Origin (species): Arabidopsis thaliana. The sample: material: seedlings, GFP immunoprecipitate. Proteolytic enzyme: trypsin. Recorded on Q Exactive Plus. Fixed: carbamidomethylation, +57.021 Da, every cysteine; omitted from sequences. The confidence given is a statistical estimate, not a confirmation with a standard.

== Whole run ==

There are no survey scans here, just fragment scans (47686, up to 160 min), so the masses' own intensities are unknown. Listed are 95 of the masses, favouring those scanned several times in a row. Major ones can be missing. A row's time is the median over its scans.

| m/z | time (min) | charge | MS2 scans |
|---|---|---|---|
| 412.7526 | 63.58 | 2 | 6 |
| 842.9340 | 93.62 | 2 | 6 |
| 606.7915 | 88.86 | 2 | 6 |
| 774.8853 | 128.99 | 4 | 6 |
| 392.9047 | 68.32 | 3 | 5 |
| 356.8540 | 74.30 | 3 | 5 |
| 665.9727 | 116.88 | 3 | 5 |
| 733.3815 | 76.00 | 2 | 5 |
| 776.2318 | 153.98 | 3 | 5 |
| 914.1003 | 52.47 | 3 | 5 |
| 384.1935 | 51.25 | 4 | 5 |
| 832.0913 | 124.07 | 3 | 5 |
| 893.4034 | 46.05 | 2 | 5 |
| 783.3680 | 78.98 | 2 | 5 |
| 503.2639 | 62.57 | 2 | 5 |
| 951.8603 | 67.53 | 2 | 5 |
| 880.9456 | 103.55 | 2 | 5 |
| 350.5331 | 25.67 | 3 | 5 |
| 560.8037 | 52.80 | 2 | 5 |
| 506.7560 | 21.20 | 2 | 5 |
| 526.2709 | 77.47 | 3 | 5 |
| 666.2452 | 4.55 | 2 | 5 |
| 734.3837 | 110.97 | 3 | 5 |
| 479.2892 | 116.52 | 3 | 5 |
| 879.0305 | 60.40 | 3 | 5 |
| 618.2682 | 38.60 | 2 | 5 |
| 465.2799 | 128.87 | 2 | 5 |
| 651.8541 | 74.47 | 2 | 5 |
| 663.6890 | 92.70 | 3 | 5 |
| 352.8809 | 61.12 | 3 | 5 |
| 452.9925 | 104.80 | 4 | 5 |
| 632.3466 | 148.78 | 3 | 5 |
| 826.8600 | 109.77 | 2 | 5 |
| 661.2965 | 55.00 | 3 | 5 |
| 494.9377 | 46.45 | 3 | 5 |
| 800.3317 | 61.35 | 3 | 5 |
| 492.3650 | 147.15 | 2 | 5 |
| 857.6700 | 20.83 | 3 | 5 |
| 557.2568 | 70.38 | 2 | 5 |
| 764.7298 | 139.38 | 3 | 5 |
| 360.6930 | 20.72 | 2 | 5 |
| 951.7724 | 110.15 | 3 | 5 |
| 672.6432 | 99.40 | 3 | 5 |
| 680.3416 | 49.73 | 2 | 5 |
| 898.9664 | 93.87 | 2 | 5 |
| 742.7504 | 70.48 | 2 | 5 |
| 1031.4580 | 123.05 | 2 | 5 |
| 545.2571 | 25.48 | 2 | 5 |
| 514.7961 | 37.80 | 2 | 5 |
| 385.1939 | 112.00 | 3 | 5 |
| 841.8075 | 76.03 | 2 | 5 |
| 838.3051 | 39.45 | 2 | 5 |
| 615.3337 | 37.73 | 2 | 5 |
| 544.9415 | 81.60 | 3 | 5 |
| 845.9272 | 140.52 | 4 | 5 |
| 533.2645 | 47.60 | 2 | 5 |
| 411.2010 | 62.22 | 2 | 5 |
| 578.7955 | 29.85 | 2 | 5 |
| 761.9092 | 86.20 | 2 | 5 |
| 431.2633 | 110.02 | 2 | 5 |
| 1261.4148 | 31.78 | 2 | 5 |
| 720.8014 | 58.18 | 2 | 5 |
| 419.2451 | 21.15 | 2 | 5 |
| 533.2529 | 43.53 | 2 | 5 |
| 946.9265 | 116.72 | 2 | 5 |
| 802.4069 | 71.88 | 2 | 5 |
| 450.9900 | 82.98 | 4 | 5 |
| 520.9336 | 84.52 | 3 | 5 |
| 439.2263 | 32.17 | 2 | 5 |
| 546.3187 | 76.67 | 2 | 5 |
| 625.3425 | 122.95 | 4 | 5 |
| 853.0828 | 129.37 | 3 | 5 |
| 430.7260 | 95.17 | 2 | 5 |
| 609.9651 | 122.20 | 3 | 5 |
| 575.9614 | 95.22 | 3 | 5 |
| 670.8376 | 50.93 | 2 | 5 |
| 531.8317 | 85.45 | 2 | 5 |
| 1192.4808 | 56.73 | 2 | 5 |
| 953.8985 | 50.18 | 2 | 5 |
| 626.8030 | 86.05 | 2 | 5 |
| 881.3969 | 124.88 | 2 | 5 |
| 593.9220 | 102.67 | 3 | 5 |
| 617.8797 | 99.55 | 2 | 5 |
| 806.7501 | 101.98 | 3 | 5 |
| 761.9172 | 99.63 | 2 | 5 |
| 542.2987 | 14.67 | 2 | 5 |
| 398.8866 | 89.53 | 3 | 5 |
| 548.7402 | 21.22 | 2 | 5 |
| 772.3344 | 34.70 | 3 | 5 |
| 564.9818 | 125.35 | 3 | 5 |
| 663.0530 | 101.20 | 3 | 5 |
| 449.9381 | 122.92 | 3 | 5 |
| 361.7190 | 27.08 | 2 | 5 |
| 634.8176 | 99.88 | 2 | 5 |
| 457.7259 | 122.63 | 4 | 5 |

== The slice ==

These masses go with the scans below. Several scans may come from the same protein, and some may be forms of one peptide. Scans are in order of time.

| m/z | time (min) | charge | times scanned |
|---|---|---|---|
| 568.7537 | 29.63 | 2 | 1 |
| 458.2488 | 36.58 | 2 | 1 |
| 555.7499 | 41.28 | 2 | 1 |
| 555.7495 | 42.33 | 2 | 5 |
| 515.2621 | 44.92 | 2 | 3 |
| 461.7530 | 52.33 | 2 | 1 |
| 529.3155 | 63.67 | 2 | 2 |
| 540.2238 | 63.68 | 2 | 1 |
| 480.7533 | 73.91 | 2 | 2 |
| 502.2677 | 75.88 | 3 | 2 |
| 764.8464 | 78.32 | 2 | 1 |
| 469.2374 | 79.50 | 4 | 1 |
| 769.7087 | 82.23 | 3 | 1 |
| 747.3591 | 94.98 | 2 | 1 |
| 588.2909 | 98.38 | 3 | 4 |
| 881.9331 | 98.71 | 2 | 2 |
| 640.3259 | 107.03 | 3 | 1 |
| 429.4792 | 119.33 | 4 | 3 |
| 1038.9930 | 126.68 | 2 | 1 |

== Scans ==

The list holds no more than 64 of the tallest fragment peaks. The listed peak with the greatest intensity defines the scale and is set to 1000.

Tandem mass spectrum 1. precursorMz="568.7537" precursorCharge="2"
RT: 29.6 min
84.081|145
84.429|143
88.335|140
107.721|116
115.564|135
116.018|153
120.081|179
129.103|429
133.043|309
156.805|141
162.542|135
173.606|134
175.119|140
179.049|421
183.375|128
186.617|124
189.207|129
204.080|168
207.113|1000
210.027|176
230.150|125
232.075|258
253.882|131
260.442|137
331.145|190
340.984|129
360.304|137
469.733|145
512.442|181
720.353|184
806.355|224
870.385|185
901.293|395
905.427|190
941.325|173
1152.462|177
Matched peaks:
mz,ion
175.119,y1
806.355,y7
905.427,y8
232.075,b2
331.145,b3
133.043,a1
204.080,a2
Candidate: CAVNTETGER
Probability: 90%
Alternatives: n/a

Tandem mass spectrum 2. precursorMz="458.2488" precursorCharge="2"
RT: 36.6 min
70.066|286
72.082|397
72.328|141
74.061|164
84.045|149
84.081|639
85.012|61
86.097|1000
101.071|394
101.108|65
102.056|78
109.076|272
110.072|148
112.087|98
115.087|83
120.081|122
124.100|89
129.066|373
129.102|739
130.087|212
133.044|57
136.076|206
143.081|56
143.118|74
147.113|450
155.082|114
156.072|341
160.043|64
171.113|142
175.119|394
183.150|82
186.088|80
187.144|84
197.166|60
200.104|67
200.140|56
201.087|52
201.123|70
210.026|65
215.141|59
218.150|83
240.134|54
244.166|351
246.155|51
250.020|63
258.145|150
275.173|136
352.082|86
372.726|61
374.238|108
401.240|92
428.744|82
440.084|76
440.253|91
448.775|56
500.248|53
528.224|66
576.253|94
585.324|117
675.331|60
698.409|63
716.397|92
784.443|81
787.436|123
Matched peaks:
mz,ion
147.113,y1
275.173,y2
374.238,y3
244.166,y4^2
716.397,y6
787.436,y7
129.066,b2
200.104,b3
129.102,y1-H2O
130.087,y1-NH3
258.145,y2-NH3
585.324,y5-NH3
101.071,a2
72.082,Imm-V
84.045,Imm-Q-NH3
84.081,Imm-K-NH3
86.097,Imm-L/I
101.108,Imm-K
Candidate: GAANDLVQK
Probability: 99%
Alternatives: n/a

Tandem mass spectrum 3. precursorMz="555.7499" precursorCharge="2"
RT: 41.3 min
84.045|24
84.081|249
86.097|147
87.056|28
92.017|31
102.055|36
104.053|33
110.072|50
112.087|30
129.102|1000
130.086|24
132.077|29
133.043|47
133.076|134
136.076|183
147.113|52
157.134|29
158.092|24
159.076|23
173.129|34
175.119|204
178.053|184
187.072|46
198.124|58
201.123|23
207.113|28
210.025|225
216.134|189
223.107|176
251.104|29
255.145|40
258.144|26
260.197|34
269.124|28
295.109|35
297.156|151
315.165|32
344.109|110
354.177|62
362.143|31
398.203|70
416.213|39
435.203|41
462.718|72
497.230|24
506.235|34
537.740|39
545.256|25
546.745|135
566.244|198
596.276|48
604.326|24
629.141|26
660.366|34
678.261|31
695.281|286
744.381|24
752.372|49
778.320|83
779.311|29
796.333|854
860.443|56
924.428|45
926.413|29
Matched peaks:
mz,ion
175.119,y1
435.203,y3
566.244,y4
695.281,y5
796.333,y6
924.428,y7
462.718,y7^2
506.235,y8^2
187.072,b2
315.165,b3
416.213,b4
545.256,b5
158.092,y1-NH3
678.261,y5-NH3
778.320,y6-H2O
779.311,y6-NH3
497.230,y8-H2O^2
297.156,b3-H2O
398.203,b4-H2O
159.076,a2
546.745,prec-H2O^2
84.045,Imm-E-H2O
84.081,Imm-K-NH3
102.055,Imm-E
104.053,Imm-M
112.087,Imm-R-NH3
Candidate: (ac)-GSKTEMMER
Probability: 99%
Alternatives: n/a

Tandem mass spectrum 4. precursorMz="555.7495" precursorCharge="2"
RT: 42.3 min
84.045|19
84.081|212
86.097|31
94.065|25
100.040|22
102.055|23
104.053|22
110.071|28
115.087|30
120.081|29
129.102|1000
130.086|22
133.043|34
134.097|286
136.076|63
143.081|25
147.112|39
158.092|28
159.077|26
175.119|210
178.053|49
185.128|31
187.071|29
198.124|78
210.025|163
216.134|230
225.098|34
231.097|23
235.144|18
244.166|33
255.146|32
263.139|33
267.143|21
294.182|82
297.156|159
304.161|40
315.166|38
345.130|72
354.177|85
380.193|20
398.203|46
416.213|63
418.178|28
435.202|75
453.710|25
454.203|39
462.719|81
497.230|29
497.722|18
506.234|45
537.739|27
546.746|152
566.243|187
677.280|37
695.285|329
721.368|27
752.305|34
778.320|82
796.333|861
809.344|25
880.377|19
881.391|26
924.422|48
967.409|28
The same precursor as scan 3. Recurring here: scan 3's y1, y3, y4, y5, y6, y7, y7^2 and y8^2.
Matched peaks:
mz,ion
175.119,y1
304.161,y2
435.202,y3
566.243,y4
695.285,y5
796.333,y6
924.422,y7
462.719,y7^2
506.234,y8^2
100.040,b1
187.071,b2
315.166,b3
416.213,b4
158.092,y1-NH3
418.178,y3-NH3
677.280,y5-H2O
778.320,y6-H2O
453.710,y7-H2O^2
454.203,y7-NH3^2
497.230,y8-H2O^2
497.722,y8-NH3^2
297.156,b3-H2O
398.203,b4-H2O
159.077,a2
546.746,prec-H2O^2
198.124,internal SK-H2O
216.134,internal SK
231.097,internal TE
84.045,Imm-E-H2O
84.081,Imm-K-NH3
102.055,Imm-E
104.053,Imm-M
Candidate: (ac)-GSKTEMMER
Probability: 99%
Alternatives: n/a

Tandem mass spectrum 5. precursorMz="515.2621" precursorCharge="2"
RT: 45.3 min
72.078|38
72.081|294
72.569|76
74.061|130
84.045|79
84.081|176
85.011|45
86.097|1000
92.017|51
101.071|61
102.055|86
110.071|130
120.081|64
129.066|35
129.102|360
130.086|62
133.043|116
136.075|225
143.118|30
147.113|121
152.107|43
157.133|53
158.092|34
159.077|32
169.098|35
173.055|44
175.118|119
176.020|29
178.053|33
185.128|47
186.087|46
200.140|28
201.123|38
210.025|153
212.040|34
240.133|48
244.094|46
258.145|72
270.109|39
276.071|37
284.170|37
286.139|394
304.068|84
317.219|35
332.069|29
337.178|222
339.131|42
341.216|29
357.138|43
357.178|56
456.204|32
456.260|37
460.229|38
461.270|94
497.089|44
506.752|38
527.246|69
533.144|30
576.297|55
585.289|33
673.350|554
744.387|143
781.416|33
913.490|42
Matched peaks:
mz,ion
147.113,y1
317.219,y3
461.270,y5
576.297,y6
673.350,y7
337.178,y7^2
744.387,y8
173.055,b2
286.139,b3
357.178,b4
129.102,y1-H2O
130.086,y1-NH3
200.140,y2-H2O
201.123,y2-NH3
258.145,a3
506.752,prec-NH3^2
157.133,internal LA-CO
169.098,internal AP
185.128,internal LA
270.109,internal PDG
357.138,internal PDGS
527.246,internal PDGSVA
72.081,Imm-V
84.081,Imm-K-NH3
86.097,Imm-L/I
Candidate: GDLAPDGSVAK
Probability: 99%
Alternatives: n/a

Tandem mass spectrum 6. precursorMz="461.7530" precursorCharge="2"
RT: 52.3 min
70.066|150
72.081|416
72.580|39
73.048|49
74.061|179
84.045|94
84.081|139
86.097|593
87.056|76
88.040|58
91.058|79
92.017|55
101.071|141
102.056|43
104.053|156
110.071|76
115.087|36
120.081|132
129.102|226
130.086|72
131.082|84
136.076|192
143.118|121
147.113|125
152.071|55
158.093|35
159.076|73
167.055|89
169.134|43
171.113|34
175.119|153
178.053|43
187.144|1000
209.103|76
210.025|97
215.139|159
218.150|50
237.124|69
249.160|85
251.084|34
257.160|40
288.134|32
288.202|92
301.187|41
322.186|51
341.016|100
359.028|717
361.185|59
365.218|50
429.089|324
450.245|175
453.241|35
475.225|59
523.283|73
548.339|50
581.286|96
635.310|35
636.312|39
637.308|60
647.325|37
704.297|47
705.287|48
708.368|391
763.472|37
Matched peaks:
mz,ion
147.113,y1
218.150,y2
365.218,y3
523.283,y5
708.368,y7
215.139,b2
129.102,y1-H2O
130.086,y1-NH3
74.061,a1
187.144,a2
453.241,prec-NH3^2
84.045,Imm-Q-NH3
84.081,Imm-K-NH3
86.097,Imm-L/I
101.071,Imm-Q
120.081,Imm-F
Candidate: TLGQGTFAK
Probability: 99%
Alternatives: n/a

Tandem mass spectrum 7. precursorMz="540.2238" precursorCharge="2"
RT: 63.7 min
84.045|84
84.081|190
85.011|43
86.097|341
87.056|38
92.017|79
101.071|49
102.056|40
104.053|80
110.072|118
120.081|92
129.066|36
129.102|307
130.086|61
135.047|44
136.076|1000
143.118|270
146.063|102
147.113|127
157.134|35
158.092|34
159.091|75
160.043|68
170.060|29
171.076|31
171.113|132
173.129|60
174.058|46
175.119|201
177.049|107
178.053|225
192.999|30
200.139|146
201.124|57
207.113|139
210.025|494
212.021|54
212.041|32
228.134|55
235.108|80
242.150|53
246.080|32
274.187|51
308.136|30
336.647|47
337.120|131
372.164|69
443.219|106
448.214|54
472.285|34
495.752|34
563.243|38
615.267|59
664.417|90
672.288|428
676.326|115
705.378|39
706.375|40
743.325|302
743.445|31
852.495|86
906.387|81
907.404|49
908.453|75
Matched peaks:
mz,ion
175.119,y1
443.219,y3
615.267,y5
308.136,y5^2
672.288,y6
336.647,y6^2
743.325,y7
372.164,y7^2
906.387,y8
174.058,b1
337.120,b2
158.092,y1-NH3
146.063,a1
104.053,Imm-M
110.072,Imm-H
136.076,Imm-Y
Candidate: (ac)-MYAGGDMHR
Probability: 99%
Alternatives: n/a

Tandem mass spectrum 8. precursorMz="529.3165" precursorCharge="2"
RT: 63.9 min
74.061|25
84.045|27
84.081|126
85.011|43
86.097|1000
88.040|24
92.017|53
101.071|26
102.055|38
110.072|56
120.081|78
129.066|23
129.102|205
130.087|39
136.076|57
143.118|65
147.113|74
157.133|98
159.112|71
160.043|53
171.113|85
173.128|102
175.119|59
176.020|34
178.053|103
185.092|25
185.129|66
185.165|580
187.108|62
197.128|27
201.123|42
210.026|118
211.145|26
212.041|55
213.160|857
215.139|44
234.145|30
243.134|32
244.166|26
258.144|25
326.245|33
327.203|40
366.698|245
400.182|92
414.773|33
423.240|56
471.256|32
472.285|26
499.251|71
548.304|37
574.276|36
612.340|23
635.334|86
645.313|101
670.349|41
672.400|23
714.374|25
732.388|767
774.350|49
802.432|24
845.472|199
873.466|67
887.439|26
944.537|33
Matched peaks:
mz,ion
147.113,y1
234.145,y2
548.304,y5
635.334,y6
732.388,y7
366.698,y7^2
845.472,y8
423.240,y8^2
944.537,y9
213.160,b2
326.245,b3
129.102,y1-H2O
130.087,y1-NH3
714.374,y7-H2O
185.165,a2
159.112,internal VS-CO
185.092,internal PS
187.108,internal VS
211.145,internal IP
400.182,internal PSSQ
499.251,internal PSSQV
84.045,Imm-Q-NH3
84.081,Imm-K-NH3
86.097,Imm-L/I
101.071,Imm-Q
Candidate: IVIPSSQVSK
Probability: 99%
Alternatives: n/a

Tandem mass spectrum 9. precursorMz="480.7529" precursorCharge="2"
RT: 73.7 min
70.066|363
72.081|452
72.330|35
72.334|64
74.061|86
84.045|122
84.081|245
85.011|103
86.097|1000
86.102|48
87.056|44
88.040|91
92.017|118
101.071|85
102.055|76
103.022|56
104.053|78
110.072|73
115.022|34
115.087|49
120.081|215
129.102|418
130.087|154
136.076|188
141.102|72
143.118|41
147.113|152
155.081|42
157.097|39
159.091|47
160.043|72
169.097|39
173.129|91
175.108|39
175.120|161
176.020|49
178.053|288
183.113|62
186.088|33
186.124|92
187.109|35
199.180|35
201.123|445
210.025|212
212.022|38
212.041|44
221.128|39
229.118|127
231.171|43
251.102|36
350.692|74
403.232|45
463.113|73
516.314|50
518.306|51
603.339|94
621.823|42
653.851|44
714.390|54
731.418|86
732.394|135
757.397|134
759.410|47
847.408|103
Matched peaks:
mz,ion
175.120,y1
403.232,y3
516.314,y4
603.339,y5
732.394,y6
847.408,y7
229.118,b2
714.390,y6-H2O
201.123,a2
84.045,Imm-E-H2O
86.097,Imm-L/I
88.040,Imm-D
102.055,Imm-E
Candidate: LDESLIDR
Probability: 50%
Alternatives: IDESLIDR (50%)
The sequence fits with Ile and with Leu.

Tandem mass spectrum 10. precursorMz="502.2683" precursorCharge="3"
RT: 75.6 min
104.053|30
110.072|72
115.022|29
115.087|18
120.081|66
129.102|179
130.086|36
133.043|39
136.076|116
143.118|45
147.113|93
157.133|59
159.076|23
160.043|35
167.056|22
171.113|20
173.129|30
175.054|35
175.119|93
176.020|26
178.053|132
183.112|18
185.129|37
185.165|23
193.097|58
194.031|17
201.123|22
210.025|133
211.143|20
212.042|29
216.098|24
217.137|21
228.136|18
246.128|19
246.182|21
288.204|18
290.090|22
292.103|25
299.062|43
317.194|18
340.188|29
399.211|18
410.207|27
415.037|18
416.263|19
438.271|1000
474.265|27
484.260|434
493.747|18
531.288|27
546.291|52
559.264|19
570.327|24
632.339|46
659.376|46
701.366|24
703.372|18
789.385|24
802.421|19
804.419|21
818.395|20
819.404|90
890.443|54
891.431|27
Matched peaks:
mz,ion
175.119,y1
317.194,y3
416.263,y4
531.288,y5
632.339,y6
703.372,y7
804.419,y8
570.327,b6
701.366,b7
802.421,b8
104.053,Imm-M
Candidate: SGKSPIMTATDVAAR
Probability: 90%
Alternatives: n/a

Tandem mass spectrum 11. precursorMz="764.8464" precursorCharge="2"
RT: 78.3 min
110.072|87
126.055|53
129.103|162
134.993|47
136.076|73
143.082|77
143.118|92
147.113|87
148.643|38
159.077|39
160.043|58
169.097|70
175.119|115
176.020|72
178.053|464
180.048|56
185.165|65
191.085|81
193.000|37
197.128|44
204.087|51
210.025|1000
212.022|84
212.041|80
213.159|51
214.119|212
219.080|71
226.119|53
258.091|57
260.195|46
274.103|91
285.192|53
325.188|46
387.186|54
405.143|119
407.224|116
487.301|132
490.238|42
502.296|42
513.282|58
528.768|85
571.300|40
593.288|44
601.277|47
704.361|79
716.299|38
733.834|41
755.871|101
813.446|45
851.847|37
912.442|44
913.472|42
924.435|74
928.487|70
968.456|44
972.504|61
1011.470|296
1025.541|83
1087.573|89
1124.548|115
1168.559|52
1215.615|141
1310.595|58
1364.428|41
Matched peaks:
mz,ion
147.113,y1
502.296,y4
704.361,y6
924.435,y8
1011.470,y9
1124.548,y10
219.080,b2
405.143,b4
129.103,y1-H2O
258.091,b3-H2O
191.085,a2
136.076,Imm-Y
Candidate: MSGEISGYSDQLNK
Probability: 90%
Alternatives: n/a

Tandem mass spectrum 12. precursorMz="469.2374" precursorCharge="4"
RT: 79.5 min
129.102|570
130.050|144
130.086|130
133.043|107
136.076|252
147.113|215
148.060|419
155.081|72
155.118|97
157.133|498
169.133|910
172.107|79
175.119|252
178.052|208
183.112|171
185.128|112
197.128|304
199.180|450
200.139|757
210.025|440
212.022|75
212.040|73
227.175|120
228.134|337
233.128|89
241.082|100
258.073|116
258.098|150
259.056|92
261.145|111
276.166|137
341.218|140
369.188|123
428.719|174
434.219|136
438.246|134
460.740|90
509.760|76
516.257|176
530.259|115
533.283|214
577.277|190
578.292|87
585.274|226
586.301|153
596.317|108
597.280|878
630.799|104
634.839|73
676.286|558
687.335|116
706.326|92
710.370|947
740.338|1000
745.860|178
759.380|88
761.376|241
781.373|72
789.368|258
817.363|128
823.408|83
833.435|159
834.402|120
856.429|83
Matched peaks:
mz,ion
147.113,y1
438.246,y4
596.317,y6
759.380,y7
856.429,y8
428.719,y8^2
745.860,y13^2
781.373,y14^2
185.128,b2
509.760,b9^2
129.102,y1-H2O
130.086,y1-NH3
261.145,y5-H2O^2
578.292,b6-H2O
157.133,a2
136.076,Imm-Y
Candidate: ALQAPDREHPYGTPGHK
Probability: 95%
Alternatives: n/a

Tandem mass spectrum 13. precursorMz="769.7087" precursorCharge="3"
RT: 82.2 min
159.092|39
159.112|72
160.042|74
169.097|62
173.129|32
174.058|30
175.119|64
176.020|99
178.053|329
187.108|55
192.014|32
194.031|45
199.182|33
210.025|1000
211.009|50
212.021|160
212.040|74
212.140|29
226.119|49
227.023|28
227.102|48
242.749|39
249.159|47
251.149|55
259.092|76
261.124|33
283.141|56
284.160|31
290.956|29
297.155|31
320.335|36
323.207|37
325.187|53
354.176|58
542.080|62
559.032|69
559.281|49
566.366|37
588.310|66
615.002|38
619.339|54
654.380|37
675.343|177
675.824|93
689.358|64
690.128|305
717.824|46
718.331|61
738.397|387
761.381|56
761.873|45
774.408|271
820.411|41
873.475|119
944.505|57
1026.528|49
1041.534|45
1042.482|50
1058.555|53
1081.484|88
Matched peaks:
mz,ion
175.119,y1
588.310,y5
675.343,y6
774.408,y7
873.475,y8
944.505,y9
1058.555,y10
1081.484,b10
717.824,b14^2
1041.534,y10-NH3
249.159,a2
718.331,b14^2 isotope
Candidate: YLDKDNSSSAPANAVVSGDQIR
Probability: 90%
Alternatives: n/a

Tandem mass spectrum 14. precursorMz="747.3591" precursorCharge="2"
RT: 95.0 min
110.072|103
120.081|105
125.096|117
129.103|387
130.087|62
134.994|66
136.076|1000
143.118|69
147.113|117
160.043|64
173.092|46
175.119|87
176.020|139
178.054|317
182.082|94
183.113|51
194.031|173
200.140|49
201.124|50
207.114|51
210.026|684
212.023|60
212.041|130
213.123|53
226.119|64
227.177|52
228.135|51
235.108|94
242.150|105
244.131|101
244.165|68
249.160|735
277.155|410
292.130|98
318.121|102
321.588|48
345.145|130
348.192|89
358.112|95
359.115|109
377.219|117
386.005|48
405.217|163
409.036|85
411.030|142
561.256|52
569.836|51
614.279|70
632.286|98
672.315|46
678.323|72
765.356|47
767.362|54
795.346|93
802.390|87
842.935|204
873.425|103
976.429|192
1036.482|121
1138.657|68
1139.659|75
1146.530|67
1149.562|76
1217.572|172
Matched peaks:
mz,ion
182.082,y1
345.145,y2
976.429,y8
1146.530,y10
1217.572,y11
277.155,b2
348.192,b3
405.217,b4
249.160,a2
377.219,a4
242.150,internal AGI
292.130,internal YAG
136.076,Imm-Y
Candidate: IYAGISEDKTAYY
Probability: 99%
Alternatives: n/a

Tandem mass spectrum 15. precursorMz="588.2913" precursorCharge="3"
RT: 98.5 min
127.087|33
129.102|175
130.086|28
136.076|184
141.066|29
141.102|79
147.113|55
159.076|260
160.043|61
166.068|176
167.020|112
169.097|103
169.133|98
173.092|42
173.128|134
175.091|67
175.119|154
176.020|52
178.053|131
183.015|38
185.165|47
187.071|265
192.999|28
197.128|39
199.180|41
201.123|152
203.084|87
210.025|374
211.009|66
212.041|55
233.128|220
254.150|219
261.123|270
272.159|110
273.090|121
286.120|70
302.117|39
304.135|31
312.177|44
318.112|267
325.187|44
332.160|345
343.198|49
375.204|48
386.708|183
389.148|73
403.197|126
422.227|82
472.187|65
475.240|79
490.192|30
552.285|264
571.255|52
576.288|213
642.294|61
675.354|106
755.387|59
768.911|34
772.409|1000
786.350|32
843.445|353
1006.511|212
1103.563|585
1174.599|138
Matched peaks:
mz,ion
175.119,y1
312.177,y2
475.240,y3
576.288,y4
675.354,y5
772.409,y6
386.708,y6^2
843.445,y7
422.227,y7^2
1006.511,y8
1103.563,y9
552.285,y9^2
1174.599,y10
187.071,b2
318.112,b3
389.148,b4
490.192,b5
755.387,y6-NH3
472.187,b5-H2O
571.255,b6-H2O
642.294,b7-H2O
159.076,a2
141.102,internal AP-CO
169.097,internal AP
169.133,internal PV-CO
173.092,internal AT
173.128,internal TV-CO
175.091,internal AM-CO
197.128,internal PV
201.123,internal TV
203.084,internal AM
233.128,internal PY-CO
254.150,internal ATV-H2O
261.123,internal PY
272.159,internal ATV
286.120,internal MAT-H2O
304.135,internal MAT
332.160,internal APY
343.198,internal ATVA
403.197,internal APYA
136.076,Imm-Y
Candidate: DAMATVAPYAPVTYHR
Probability: 99%
Alternatives: n/a

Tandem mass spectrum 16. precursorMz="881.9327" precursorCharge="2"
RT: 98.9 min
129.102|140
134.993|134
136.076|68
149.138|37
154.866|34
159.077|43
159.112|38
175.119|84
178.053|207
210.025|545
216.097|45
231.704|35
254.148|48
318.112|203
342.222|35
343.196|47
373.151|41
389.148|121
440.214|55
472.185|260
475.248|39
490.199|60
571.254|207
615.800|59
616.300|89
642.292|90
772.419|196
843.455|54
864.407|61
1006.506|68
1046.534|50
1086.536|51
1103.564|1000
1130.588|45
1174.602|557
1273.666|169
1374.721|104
The same neutral mass as scan 15, at another charge and at about the same time. Recurring here: that scan's b5, y1, y3, y6, y7, y8, y9 and y10.
Matched peaks:
mz,ion
175.119,y1
475.248,y3
772.419,y6
843.455,y7
1006.506,y8
1103.564,y9
1174.602,y10
1273.666,y11
1374.721,y12
318.112,b3
389.148,b4
490.199,b5
1086.536,y9-NH3
472.185,b5-H2O
571.254,b6-H2O
642.292,b7-H2O
159.077,a2
343.196,internal ATVA
136.076,Imm-Y
Candidate: DAMATVAPYAPVTYHR
Probability: 99%
Alternatives: n/a

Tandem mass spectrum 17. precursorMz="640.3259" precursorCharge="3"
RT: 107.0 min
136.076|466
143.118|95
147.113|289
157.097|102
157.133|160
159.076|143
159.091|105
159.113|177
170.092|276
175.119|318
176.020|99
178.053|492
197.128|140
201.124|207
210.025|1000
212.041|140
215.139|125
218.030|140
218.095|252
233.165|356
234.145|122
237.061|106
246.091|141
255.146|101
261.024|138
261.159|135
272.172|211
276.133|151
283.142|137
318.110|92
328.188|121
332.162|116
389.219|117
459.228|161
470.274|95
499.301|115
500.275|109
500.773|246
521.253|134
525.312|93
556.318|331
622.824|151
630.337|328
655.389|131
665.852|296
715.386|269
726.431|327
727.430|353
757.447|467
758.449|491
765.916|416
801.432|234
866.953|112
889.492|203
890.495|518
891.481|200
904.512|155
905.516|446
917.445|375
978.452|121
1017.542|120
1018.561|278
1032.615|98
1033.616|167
Relative to scan 15, the neutral mass is about 156.10 Da heavier. Recurring here: that scan's b3 and y1. Moved by the same mass, divided by the ion's charge: that scan's y7^2 to 500.275 (y8^2 here), y9^2 to 630.337 (y10^2 here).
Matched peaks:
mz,ion
175.119,y1
500.275,y8^2
630.337,y10^2
665.852,y11^2
715.386,y12^2
765.916,y13^2
801.432,y14^2
866.953,y15^2
318.110,b3
159.076,a2
136.076,Imm-Y
Candidate: DAMATVAPYAPVTYHRR
Probability: 99%
Alternatives: n/a

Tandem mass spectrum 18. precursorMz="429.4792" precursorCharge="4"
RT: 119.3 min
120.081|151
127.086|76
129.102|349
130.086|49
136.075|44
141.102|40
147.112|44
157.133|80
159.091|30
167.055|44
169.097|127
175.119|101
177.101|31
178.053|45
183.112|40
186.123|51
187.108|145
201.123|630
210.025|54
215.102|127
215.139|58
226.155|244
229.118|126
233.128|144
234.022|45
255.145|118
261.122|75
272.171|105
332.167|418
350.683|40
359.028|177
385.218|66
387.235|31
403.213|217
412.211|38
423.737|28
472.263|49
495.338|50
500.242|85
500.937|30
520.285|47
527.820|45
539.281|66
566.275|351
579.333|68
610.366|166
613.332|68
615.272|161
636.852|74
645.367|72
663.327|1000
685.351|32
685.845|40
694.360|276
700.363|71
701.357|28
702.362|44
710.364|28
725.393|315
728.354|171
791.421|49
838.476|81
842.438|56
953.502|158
Matched peaks:
mz,ion
175.119,y1
272.171,y2
403.213,y3
566.275,y4
663.327,y5
332.167,y5^2
791.421,y6
579.333,y9^2
636.852,y10^2
694.360,y11^2
500.937,y12^3
539.281,y13^3
215.102,b2
255.145,y2-NH3
685.351,y11-H2O^2
685.845,y11-NH3^2
187.108,a2
201.123,internal DL-CO
226.155,internal PK
229.118,internal DL
233.128,internal PY-CO
261.122,internal PY
385.218,internal DRL
495.338,internal RLPK
500.242,internal LDDR
136.075,Imm-Y
Candidate: VDLDDRLPKPYMPR
Probability: 99%
Alternatives: n/a

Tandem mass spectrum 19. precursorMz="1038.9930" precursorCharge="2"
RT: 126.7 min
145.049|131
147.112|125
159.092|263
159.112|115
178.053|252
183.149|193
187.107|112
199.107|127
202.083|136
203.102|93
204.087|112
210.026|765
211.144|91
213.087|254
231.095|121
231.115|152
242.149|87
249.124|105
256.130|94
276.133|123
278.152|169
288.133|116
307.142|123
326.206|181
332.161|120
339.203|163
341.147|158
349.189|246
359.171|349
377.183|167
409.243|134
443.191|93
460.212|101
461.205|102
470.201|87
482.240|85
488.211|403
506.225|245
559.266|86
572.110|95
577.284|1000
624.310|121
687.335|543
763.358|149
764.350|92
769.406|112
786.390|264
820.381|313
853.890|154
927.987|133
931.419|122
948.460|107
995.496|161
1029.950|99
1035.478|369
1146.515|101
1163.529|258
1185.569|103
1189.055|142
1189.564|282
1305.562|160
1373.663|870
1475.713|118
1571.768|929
Matched peaks:
mz,ion
147.112,y1
278.152,y2
349.189,y3
577.284,y5
763.358,y6
820.381,y7
1035.478,y9
1163.529,y10
1373.663,y12
687.335,y12^2
1571.768,y14
786.390,y14^2
276.133,b3
377.183,b4
506.225,b5
332.161,y3-NH3
931.419,y8-NH3
1146.515,y10-NH3
359.171,b4-H2O
488.211,b5-H2O
183.149,internal PI-CO
199.107,internal PT
203.102,internal TE-CO
211.144,internal PI
213.087,internal TE-H2O
231.095,internal TE
242.149,internal IQ
249.124,internal FT
339.203,internal PIQ
409.243,internal PTPI
159.092,Imm-W
Candidate: AGFTEPTPIQSQGWPMAMK
Probability: 99%
Alternatives: n/a

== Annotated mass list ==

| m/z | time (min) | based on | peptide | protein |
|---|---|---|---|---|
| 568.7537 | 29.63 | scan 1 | CAVNTETGER | CIPK26 |
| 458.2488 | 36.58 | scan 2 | GAANDLVQK | CIPK26 |
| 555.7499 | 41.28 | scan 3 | (ac)-GSKTEMMER | PXG1 |
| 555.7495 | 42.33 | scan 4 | (ac)-GSKTEMMER | PXG1 |
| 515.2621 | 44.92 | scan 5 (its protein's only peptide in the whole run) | GDLAPDGSVAK | DHAD (rests on one peptide) |
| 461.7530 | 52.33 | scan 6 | TLGQGTFAK | CIPK26 |
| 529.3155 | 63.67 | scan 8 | IVIPSSQVSK | ZEP |
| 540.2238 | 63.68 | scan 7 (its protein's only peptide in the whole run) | (ac)-MYAGGDMHR | FY (rests on one peptide) |
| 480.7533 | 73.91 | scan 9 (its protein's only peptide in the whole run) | LDESLIDR (I or L uncertain) | At3g04600 (or a close relative) (rests on one peptide) |
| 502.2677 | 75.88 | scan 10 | SGKSPIMTATDVAAR | RH20 |
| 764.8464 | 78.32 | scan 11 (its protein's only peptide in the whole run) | MSGEISGYSDQLNK | MAP65-7 (rests on one peptide) |
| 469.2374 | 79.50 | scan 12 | ALQAPDREHPYGTPGHK | PXG1 |
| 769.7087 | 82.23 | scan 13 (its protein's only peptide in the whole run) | YLDKDNSSSAPANAVVSGDQIR | AGD4 (rests on one peptide) |
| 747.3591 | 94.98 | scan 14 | IYAGISEDKTAYY | PXG1 |
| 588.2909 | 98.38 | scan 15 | DAMATVAPYAPVTYHR | PXG1 |
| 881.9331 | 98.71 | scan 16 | DAMATVAPYAPVTYHR | PXG1 |
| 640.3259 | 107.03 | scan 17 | DAMATVAPYAPVTYHRR | PXG1 |
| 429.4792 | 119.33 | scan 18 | VDLDDRLPKPYMPR | PXG1 |
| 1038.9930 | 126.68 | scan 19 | AGFTEPTPIQSQGWPMAMK | RH20 |

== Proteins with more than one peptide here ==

- Scans 1, 2 and 6: 3 peptides of CBL-interacting serine/threonine-protein kinase 26 (CIPK26, Q84VQ3). These scans cover residues 18-26, 29-38 and 345-353 of its 439 residues.
- Scans 3, 4, 12, 14, 15, 16, 17 and 18: 6 peptides of Peroxygenase 1 (PXG1, O81270). These scans cover residues 2-27, 30-60 and 233-245 of its 245 residues.
- Scans 10 and 19: 2 peptides of DEAD-box ATP-dependent RNA helicase 20 (RH20, Q9C718). These scans cover residues 117-135 and 392-406 of its 501 residues.